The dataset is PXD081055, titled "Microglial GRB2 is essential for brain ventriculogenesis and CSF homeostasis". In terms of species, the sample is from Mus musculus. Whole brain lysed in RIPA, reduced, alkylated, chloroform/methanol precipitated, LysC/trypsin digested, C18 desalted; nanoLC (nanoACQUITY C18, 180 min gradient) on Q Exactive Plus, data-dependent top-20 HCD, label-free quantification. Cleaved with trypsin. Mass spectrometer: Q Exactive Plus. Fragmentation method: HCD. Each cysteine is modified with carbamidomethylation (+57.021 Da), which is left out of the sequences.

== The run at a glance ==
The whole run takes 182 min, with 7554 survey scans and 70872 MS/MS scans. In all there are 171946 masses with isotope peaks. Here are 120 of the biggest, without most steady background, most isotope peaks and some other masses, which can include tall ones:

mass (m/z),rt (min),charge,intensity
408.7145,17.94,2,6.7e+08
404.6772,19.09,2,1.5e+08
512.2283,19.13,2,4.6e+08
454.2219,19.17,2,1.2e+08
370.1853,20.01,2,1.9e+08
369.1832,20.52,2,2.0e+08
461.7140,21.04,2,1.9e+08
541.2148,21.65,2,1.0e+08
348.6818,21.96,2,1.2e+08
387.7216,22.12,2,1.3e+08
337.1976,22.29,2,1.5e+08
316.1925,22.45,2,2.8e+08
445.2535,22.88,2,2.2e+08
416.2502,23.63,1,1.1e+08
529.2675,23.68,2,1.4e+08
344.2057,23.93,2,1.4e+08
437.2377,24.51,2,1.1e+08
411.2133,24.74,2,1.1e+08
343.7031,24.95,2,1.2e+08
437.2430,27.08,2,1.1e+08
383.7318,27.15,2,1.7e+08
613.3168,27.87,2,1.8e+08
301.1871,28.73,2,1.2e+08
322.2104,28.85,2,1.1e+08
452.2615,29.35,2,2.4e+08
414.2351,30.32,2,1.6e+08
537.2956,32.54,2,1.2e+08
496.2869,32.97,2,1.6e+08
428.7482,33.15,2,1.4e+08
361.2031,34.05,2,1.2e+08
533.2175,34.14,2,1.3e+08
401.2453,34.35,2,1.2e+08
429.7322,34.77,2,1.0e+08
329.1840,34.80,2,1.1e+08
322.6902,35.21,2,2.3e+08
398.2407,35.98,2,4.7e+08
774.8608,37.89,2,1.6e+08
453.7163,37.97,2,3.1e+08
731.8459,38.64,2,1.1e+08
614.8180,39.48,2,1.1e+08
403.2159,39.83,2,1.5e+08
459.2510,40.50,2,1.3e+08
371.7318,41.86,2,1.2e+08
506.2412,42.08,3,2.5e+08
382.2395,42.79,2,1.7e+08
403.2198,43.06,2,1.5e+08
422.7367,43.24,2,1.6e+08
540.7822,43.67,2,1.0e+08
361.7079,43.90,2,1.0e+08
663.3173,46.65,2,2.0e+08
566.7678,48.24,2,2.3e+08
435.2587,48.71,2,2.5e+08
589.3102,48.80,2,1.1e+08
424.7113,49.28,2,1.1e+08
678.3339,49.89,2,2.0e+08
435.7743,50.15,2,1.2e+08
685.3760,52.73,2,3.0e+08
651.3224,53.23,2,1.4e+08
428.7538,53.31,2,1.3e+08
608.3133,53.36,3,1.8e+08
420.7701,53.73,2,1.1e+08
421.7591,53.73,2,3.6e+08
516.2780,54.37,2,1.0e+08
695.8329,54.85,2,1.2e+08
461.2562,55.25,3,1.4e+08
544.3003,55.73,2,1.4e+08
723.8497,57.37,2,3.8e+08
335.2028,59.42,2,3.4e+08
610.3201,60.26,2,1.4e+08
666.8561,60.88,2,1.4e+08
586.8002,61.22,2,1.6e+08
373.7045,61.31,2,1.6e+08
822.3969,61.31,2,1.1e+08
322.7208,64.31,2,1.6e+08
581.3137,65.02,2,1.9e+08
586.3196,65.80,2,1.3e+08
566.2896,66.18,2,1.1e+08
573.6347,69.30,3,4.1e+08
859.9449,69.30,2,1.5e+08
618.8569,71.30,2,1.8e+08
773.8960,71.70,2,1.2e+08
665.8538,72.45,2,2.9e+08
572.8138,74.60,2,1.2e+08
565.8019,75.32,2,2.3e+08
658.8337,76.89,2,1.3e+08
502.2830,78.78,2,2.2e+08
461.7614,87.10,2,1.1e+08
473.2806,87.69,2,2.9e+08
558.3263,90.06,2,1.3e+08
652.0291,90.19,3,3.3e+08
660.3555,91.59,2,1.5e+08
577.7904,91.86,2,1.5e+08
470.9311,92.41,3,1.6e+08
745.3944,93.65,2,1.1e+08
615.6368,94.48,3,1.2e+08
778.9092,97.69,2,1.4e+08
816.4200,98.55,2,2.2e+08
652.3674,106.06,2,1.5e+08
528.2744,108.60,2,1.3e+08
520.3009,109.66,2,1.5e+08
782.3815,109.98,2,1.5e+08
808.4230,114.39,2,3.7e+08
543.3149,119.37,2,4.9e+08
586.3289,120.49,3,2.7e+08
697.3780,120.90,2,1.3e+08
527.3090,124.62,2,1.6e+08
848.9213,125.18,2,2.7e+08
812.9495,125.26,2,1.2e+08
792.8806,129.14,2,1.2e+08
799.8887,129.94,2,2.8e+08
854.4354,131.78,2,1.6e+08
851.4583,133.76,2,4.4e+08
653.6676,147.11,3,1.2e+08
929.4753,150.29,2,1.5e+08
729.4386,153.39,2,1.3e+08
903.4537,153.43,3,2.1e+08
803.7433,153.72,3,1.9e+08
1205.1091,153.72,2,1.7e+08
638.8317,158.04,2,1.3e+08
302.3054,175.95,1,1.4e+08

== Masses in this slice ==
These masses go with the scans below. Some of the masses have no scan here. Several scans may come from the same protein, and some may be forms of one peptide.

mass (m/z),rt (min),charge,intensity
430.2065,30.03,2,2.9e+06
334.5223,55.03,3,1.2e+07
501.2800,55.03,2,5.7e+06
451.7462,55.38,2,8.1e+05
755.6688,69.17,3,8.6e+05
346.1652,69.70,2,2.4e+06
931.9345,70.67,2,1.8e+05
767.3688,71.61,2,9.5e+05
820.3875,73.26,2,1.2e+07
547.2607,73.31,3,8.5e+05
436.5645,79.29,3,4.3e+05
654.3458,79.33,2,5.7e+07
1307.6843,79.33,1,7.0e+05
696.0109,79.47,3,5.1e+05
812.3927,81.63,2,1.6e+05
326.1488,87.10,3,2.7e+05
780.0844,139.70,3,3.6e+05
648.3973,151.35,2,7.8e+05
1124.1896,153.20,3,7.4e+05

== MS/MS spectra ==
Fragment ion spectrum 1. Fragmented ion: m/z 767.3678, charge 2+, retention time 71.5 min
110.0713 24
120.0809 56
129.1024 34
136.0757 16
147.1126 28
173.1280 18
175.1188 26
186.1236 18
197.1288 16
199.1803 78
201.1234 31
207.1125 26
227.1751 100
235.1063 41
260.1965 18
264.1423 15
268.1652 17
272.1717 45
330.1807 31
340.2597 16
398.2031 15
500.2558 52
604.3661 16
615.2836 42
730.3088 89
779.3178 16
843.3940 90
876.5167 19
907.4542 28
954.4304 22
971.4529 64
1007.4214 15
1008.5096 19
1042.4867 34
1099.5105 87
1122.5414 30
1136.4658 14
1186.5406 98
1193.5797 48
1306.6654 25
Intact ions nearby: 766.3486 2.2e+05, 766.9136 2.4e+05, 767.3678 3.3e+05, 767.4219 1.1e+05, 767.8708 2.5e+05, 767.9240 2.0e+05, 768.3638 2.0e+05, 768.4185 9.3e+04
Annotation:
y1: 175.1188
y2: 272.1717
y4: 500.2558
y5: 615.2836
y6: 730.3088
y7: 843.3940
y8: 971.4529
y9: 1042.4867
y10: 1099.5105
y11: 1186.5406
b2: 235.1063
y8-NH3: 954.4304
b3-H2O: 330.1807
a2: 207.1125
internal SL-CO: 173.1280
internal SL: 201.1234
Imm-F: 120.0809
Best hit: FSLSGAQIDDNNPR (0.99)
Source protein: Dihydropyrimidinase-related protein 1 (Crmp1, P97427)

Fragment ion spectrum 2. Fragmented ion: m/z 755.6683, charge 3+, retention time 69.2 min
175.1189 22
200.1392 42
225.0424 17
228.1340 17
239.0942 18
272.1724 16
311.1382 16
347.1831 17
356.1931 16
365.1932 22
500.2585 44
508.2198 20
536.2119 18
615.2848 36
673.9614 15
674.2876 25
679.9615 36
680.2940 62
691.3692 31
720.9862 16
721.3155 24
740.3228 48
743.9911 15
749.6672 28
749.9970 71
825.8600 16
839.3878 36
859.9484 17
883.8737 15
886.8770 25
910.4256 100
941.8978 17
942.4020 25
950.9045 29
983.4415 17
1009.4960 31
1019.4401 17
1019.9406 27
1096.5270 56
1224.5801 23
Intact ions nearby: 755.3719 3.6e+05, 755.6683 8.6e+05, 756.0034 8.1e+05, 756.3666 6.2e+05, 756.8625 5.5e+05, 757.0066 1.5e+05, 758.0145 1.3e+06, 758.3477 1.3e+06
Annotation:
y1: 175.1189
y2: 272.1724
y4: 500.2585
y5: 615.2848
y16 2+: 886.8770
y17 2+: 950.9045
y18 2+: 1019.4401
y18 3+: 679.9615
b2: 228.1340
b3: 365.1932
b15 2+: 825.8600
y17-H2O 2+: 941.8978
y17-NH3 2+: 942.4020
b3-H2O: 347.1831
b8-H2O: 910.4256
a2: 200.1392
parent-H2O 3+: 749.6672
parent-NH3 3+: 749.9970
y18 3+ isotope: 680.2940
y18 2+ isotope: 1019.9406
Best hit: NLHQSNFSLSGAQIDDNNPR and a calcium ion in place of two protons (+37.947 Da), position not fixed by the fragments (0.40)
Source protein: Dihydropyrimidinase-related protein 1 (Crmp1, P97427), if the peptide is right

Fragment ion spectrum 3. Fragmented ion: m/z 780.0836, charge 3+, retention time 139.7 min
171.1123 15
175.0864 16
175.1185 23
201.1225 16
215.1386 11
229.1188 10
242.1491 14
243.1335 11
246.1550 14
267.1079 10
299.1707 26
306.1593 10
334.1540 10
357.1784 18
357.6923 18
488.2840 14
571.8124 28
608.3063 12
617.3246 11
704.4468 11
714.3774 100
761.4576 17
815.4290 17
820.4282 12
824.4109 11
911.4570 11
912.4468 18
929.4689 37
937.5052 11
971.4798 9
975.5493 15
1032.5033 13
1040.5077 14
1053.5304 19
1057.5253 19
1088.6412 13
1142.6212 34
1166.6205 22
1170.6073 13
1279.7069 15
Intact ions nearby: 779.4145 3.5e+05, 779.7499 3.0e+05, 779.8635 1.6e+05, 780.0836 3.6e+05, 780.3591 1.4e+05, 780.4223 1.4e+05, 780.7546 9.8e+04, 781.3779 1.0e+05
Annotation:
y1: 175.1185
y6: 704.4468
y10: 1142.6212
y10 2+: 571.8124
b2: 201.1225
Best hit: ISGQEAIQQLQPPEDGLFLVR (0.70)
Source protein: Megakaryocyte-associated tyrosine-protein kinase (Matk, P41242), if the peptide is right

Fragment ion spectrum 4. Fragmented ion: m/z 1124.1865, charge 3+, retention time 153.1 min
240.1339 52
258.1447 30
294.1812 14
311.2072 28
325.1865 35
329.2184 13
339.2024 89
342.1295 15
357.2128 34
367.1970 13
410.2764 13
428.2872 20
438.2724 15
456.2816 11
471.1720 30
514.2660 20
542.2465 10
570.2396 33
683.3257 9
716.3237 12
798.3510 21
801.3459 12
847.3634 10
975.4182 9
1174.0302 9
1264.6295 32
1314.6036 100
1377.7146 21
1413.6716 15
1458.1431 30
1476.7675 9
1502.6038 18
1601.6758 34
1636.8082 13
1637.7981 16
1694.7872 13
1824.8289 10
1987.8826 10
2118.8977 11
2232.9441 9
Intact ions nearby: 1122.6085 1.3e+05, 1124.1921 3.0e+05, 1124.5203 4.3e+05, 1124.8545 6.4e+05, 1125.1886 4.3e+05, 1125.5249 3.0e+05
Annotation:
y3: 367.1970
y4: 514.2660
y6: 716.3237
y7: 847.3634
y8: 975.4182
y11: 1314.6036
y12: 1413.6716
y15: 1694.7872
y19: 2232.9441
y25 2+: 1458.1431
b3: 258.1447
b4: 357.2128
b5: 456.2816
b3-H2O: 240.1339
b4-H2O: 339.2024
b5-H2O: 438.2724
a4: 329.2184
a5: 428.2872
internal PDE: 342.1295
internal PDEE: 471.1720
internal PDEEV: 570.2396
internal PDEEVI: 683.3257
Best hit: GLSVVPDEEVIDMYEGSHVPLEQMSDFYGK (0.90)
Source protein: 5'-nucleotidase domain-containing protein 3 (Nt5dc3, Q3UHB1)

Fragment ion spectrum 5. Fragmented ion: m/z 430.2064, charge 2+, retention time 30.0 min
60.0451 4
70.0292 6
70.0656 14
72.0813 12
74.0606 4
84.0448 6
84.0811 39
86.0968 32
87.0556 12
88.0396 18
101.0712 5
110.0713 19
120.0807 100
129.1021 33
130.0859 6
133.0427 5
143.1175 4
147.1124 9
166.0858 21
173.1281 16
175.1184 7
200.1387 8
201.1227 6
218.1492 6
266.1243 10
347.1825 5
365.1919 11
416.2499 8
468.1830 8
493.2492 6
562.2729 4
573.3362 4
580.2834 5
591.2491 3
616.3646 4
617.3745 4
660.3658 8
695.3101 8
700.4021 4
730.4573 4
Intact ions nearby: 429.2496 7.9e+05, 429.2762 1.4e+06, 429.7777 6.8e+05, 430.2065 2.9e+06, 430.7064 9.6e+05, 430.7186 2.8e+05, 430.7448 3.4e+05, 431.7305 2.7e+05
Annotation:
y1: 166.0858
b3: 365.1919
b4: 493.2492
b5: 580.2834
b3-H2O: 347.1825
b5-H2O: 562.2729
a1: 87.0556
a2: 200.1387
internal HQ: 266.1243
Imm-S: 60.0451
Imm-Q-NH3: 84.0448
Imm-L/I: 86.0968
Imm-Q: 101.0712
Imm-H: 110.0713
Imm-F: 120.0807
Best hit: NLHQSNF (0.50)
Source protein: Dihydropyrimidinase-related protein 1 (Crmp1, P97427), if the peptide is right

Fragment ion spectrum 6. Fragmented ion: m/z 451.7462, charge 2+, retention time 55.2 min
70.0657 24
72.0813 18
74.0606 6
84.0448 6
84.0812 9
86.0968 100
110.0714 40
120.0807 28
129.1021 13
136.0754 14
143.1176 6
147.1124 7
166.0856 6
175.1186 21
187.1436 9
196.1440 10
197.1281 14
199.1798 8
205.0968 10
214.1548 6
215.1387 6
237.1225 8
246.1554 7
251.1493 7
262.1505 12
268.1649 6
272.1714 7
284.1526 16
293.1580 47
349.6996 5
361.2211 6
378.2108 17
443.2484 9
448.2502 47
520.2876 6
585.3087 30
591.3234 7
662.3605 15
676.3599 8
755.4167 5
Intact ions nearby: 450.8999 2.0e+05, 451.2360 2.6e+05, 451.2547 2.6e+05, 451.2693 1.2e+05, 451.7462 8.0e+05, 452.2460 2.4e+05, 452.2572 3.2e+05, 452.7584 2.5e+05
Annotation:
y1: 175.1186
y2: 262.1505
y3: 361.2211
y4: 448.2502
y5: 585.3087
y5 2+: 293.1580
y6 2+: 349.6996
y7: 755.4167
y7 2+: 378.2108
b2: 205.0968
y5-H2O 2+: 284.1526
internal LH: 251.1493
Imm-V: 72.0813
Imm-L/I: 86.0968
Imm-H: 110.0714
Imm-F: 120.0807
Best hit: FGLHSVSR (0.99)
Source protein: Dihydropyrimidinase-related protein 1 (Crmp1, P97427)

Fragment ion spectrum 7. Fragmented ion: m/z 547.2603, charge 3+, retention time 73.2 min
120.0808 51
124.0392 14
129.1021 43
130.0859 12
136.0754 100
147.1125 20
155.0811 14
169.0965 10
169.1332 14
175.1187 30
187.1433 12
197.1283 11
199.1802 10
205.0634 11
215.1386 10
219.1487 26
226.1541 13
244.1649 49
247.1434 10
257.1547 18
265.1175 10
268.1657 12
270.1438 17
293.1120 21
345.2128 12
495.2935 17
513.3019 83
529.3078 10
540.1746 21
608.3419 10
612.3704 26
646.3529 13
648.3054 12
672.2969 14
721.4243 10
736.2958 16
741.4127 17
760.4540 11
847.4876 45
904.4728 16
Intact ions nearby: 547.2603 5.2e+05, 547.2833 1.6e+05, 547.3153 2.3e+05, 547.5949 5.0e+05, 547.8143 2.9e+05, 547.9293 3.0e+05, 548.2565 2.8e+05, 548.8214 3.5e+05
Annotation:
y1: 147.1125
y2: 244.1649
y3: 345.2128
y5: 513.3019
y5 2+: 257.1547
y6: 612.3704
y7: 741.4127
y8: 904.4728
b2: 205.0634
b5: 540.1746
b7: 736.2958
y1-H2O: 129.1021
y1-NH3: 130.0859
y2-H2O: 226.1541
y5-H2O: 495.2935
b7-CH4SO: 672.2969
internal GP: 155.0811
internal PA: 169.0965
internal PV-CO: 169.1332
internal PV: 197.1283
internal YE-CO: 265.1175
internal VPA: 268.1657
internal PAT: 270.1438
internal YE: 293.1120
Imm-Y: 136.0754
Best hit: GM[Oxidation]YDGPVYEVPATPK (0.99)
Source protein: Dihydropyrimidinase-related protein 1 (Crmp1, P97427)

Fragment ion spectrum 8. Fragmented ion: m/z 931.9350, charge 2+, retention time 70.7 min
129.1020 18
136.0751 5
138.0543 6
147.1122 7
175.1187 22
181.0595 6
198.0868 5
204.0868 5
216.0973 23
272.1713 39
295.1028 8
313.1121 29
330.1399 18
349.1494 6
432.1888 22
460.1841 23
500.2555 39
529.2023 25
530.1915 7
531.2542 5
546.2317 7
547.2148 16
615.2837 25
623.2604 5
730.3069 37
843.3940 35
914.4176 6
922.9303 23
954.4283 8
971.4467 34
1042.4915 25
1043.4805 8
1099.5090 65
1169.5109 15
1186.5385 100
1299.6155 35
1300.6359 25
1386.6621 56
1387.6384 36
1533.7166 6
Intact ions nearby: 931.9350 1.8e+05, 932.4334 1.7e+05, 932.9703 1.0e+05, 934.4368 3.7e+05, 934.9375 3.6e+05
Against scan 1, the neutral mass is about 329.13 Da heavier. Recurring here: that scan's y4, y5, y6, y7, y8, y9, y10 and y11.
Annotation:
y1: 175.1187
y2: 272.1713
y4: 500.2555
y5: 615.2837
y6: 730.3069
y7: 843.3940
y8: 971.4467
y9: 1042.4915
y10: 1099.5090
y11: 1186.5385
y12: 1299.6155
y13: 1386.6621
y14: 1533.7166
b2: 216.0973
b3: 330.1399
y8-NH3: 954.4283
y11-NH3: 1169.5109
b2-H2O: 198.0868
b3-NH3: 313.1121
b4-NH3: 460.1841
b5-H2O: 546.2317
b5-NH3: 547.2148
parent-H2O 2+: 922.9303
internal SNF: 349.1494
Best hit: QSNFSLSGAQIDDNNPR (0.99)
Source protein: Dihydropyrimidinase-related protein 1 (Crmp1, P97427)

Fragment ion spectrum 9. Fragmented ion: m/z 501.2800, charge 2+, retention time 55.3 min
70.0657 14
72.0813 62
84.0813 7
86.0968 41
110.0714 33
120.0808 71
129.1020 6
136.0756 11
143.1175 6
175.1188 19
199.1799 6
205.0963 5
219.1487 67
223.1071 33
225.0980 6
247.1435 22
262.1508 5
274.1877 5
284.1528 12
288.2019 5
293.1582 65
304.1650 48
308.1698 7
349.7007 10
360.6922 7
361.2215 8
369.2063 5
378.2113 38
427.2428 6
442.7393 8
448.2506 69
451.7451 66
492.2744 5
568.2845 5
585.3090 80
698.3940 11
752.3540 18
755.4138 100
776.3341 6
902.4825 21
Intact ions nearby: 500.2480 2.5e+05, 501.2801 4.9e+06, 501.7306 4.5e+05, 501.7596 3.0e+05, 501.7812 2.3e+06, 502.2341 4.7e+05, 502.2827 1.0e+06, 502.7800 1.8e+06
Relative to scan 6, the neutral mass is about 99.07 Da heavier. The peaks in common include that scan's y2, y3, y4, y5, y5 2+, y6 2+, y7 and y7 2+. Moved by the same mass: scan 6's b2 to 304.1650 (b3 here).
Annotation:
y1: 175.1188
y2: 262.1508
y3: 361.2215
y4: 448.2506
y5: 585.3090
y5 2+: 293.1582
y6: 698.3940
y6 2+: 349.7007
y7: 755.4138
y7 2+: 378.2113
y8: 902.4825
y8 2+: 451.7451
b2: 247.1435
b3: 304.1650
y5-NH3: 568.2845
y5-H2O 2+: 284.1528
y7-H2O 2+: 369.2063
y8-H2O 2+: 442.7393
a2: 219.1487
parent-H2O 2+: 492.2744
internal FG: 205.0963
internal HS: 225.0980
internal GLH: 308.1698
Imm-V: 72.0813
Imm-L/I: 86.0968
Imm-H: 110.0714
Imm-F: 120.0808
Best hit: VFGLHSVSR (0.99)
Source protein: Dihydropyrimidinase-related protein 1 (Crmp1, P97427)

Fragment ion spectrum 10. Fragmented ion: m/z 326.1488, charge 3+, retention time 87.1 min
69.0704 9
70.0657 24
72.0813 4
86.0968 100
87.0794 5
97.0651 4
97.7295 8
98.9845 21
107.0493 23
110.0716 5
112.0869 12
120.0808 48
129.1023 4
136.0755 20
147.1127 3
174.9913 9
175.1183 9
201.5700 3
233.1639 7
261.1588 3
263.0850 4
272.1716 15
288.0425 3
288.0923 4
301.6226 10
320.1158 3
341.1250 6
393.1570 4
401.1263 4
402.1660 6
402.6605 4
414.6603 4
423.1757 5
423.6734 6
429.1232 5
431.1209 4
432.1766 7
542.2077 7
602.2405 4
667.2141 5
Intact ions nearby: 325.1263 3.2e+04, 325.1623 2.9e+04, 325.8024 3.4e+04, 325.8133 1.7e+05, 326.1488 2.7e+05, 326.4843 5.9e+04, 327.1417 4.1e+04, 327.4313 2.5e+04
Annotation:
y1: 175.1183
y2: 272.1716
b4: 542.2077
Imm-P: 70.0657
Imm-R-NH3: 112.0869
Imm-F: 120.0808
Imm-Y: 136.0755
Best hit: FACYYPR (0.80)
Source protein: Complement C4-B (C4b, P01029), if the peptide is right

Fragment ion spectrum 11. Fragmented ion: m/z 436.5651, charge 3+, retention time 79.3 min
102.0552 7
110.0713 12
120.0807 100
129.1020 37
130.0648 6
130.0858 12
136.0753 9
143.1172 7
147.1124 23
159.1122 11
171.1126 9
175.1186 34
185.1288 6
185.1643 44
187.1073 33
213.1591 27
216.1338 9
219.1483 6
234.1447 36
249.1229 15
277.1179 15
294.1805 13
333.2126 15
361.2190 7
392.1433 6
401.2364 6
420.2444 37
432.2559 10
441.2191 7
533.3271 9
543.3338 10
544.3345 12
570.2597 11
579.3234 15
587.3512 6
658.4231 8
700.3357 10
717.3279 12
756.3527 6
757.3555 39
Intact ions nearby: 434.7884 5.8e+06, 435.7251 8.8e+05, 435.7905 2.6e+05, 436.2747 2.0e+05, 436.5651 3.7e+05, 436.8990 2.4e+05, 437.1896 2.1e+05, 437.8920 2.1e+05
Annotation:
y1: 147.1124
y2: 234.1447
y3: 333.2126
y4: 420.2444
y5: 533.3271
b2: 213.1591
y1-H2O: 129.1020
y1-NH3: 130.0858
y2-H2O: 216.1338
b7-H2O: 757.3555
a2: 185.1643
internal SV-CO: 159.1122
internal SV: 187.1073
internal FE-CO: 249.1229
internal FE: 277.1179
internal FED: 392.1433
Imm-E: 102.0552
Imm-F: 120.0807
Best hit: IVFEDGNISVSK (0.99)
Source protein: Dihydropyrimidinase-related protein 1 (Crmp1, P97427)

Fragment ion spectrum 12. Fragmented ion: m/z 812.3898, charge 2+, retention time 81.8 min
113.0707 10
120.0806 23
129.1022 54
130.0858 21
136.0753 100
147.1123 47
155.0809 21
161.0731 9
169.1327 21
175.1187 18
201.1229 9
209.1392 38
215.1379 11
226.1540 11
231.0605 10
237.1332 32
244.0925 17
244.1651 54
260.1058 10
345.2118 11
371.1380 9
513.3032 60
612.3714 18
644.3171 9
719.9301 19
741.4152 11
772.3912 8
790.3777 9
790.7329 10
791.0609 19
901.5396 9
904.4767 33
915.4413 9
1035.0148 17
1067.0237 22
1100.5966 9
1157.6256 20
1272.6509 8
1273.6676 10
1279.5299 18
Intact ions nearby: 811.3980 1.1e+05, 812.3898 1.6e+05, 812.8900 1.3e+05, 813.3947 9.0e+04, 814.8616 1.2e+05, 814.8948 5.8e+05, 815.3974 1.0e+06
Against scan 7, this peptide measures about 15.99 Da lighter. Shared peaks include scan 7's y1, y2, y3, y5, y6, y7 and y8.
Annotation:
y1: 147.1123
y2: 244.1651
y3: 345.2118
y5: 513.3032
y6: 612.3714
y7: 741.4152
y8: 904.4767
y10: 1100.5966
y11: 1157.6256
y12: 1272.6509
y1-H2O: 129.1022
y1-NH3: 130.0858
y2-H2O: 226.1540
a2: 161.0731
internal GP: 155.0809
Imm-Y: 136.0753
Best hit: GMYDGPVYEVPATPK (0.99)
Source protein: Dihydropyrimidinase-related protein 1 (Crmp1, P97427)

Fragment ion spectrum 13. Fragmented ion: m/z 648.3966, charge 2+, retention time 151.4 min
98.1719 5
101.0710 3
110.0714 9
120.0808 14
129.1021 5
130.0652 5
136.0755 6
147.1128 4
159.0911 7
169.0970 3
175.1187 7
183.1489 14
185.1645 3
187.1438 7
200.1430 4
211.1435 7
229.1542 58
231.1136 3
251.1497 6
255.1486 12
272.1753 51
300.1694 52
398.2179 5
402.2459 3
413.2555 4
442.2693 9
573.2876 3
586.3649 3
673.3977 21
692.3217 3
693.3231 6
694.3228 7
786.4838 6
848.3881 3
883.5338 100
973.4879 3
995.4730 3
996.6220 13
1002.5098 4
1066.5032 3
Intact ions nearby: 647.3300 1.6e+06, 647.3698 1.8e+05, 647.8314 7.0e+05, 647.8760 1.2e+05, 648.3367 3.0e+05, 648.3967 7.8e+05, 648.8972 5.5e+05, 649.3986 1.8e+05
Annotation:
y1: 175.1187
y3: 402.2459
y5: 586.3649
y6: 673.3977
y7: 786.4838
y8: 883.5338
y8 2+: 442.2693
y9: 996.6220
b2: 300.1694
b3: 413.2555
a2: 272.1753
internal IP-CO: 183.1489
internal IP: 211.1435
Imm-Q: 101.0710
Imm-W: 159.0911
Best hit: WLIPISALQVR (0.99)
Source protein: Rho guanine nucleotide exchange factor TIAM2 (Tiam2, Q6ZPF3)

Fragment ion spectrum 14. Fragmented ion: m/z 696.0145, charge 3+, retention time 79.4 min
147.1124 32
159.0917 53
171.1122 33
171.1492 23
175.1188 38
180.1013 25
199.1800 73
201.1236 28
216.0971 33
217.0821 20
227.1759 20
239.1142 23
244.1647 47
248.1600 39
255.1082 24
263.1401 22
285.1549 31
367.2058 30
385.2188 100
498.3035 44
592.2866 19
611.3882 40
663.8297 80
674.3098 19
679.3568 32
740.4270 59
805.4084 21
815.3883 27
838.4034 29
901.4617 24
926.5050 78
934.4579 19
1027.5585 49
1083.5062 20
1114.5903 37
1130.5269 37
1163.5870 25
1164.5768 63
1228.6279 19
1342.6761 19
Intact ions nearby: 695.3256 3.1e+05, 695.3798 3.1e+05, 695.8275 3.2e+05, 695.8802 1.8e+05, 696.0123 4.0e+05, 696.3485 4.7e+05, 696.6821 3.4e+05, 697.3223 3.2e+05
Annotation:
y1: 147.1124
y2: 248.1600
y3: 385.2188
y4: 498.3035
y5: 611.3882
y6: 740.4270
y7: 926.5050
y8: 1027.5585
y9: 1114.5903
y10: 1228.6279
y11: 1342.6761
y14 2+: 815.3883
b2: 171.1122
b3: 285.1549
y3-H2O: 367.2058
internal LI-CO: 199.1800
internal NT: 216.0971
internal LI: 227.1759
internal HT: 239.1142
Imm-W: 159.0917
Best hit: LGNTAGTENNSTWELIHTK (0.99)
Source protein: Rho guanine nucleotide exchange factor TIAM2 (Tiam2, Q6ZPF3)

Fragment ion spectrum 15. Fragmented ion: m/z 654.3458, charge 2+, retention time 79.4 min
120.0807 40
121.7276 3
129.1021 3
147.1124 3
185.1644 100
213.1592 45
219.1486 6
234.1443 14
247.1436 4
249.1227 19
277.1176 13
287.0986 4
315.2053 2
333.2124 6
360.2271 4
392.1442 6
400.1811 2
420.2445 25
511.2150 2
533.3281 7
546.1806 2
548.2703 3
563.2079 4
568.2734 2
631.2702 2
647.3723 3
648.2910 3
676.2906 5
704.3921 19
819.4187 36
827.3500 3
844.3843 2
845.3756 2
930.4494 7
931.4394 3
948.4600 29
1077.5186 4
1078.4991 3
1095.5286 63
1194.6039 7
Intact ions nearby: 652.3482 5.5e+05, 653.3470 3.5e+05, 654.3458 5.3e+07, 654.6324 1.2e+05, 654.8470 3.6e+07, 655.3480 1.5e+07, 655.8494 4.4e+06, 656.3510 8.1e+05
Same neutral mass as scan 11, at another charge and at about the same time. Recurring here: that scan's b2, y1, y2, y3, y4 and y5.
Annotation:
y1: 147.1124
y2: 234.1443
y3: 333.2124
y4: 420.2445
y5: 533.3281
y6: 647.3723
y7: 704.3921
y8: 819.4187
y9: 948.4600
y10: 1095.5286
y10 2+: 548.2703
y11: 1194.6039
b2: 213.1592
b3: 360.2271
y1-H2O: 129.1021
y3-H2O: 315.2053
y9-H2O: 930.4494
y9-NH3: 931.4394
y10-H2O: 1077.5186
y10-NH3: 1078.4991
a2: 185.1644
internal VF-CO: 219.1486
internal VF: 247.1436
internal FE-CO: 249.1227
internal FE: 277.1176
internal DGN: 287.0986
internal FED: 392.1442
internal DGNI: 400.1811
Imm-F: 120.0807
Best hit: IVFEDGNISVSK (0.99)
Source protein: Dihydropyrimidinase-related protein 1 (Crmp1, P97427)

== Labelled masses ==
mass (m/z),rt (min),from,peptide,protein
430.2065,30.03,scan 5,NLHQSNF (uncertain),"Crmp1, if the peptide is right"
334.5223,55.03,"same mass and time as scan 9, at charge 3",VFGLHSVSR,Crmp1
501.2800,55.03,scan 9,VFGLHSVSR,Crmp1
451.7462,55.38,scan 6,FGLHSVSR,Crmp1
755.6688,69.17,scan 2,"NLHQSNFSLSGAQIDDNNPR plus a calcium ion in place of two protons (+37.947 Da), site not determined (only a guess)","Crmp1, if the peptide is right"
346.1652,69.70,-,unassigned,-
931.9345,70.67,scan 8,QSNFSLSGAQIDDNNPR,Crmp1
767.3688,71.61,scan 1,FSLSGAQIDDNNPR,Crmp1
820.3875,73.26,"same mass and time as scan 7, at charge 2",GM[Oxidation]YDGPVYEVPATPK,Crmp1
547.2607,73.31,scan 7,GM[Oxidation]YDGPVYEVPATPK,Crmp1
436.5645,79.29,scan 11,IVFEDGNISVSK,Crmp1
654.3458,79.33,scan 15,IVFEDGNISVSK,Crmp1
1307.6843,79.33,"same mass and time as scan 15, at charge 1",IVFEDGNISVSK,Crmp1
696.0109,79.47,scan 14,LGNTAGTENNSTWELIHTK,Tiam2
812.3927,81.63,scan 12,GMYDGPVYEVPATPK,Crmp1
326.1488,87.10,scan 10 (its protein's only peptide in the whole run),FACYYPR (uncertain),"C4b, if the peptide is right (rests on one peptide)"
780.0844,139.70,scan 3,ISGQEAIQQLQPPEDGLFLVR (uncertain),"Matk, if the peptide is right"
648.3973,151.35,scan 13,WLIPISALQVR,Tiam2
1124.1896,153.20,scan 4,GLSVVPDEEVIDMYEGSHVPLEQMSDFYGK,Nt5dc3

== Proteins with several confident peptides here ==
- Scans 1, 6, 7, 8, 9, 11, 12 and 15: 6 peptides of Dihydropyrimidinase-related protein 1 (Crmp1, P97427). These scans cover residues 452-463, 488-511 and 536-552 of its 572 residues. Scans 2 and 5 may belong here too.
- Scans 13 and 14: 2 peptides of Rho guanine nucleotide exchange factor TIAM2 (Tiam2, Q6ZPF3). These scans cover residues 1414-1443 of its 1715 residues.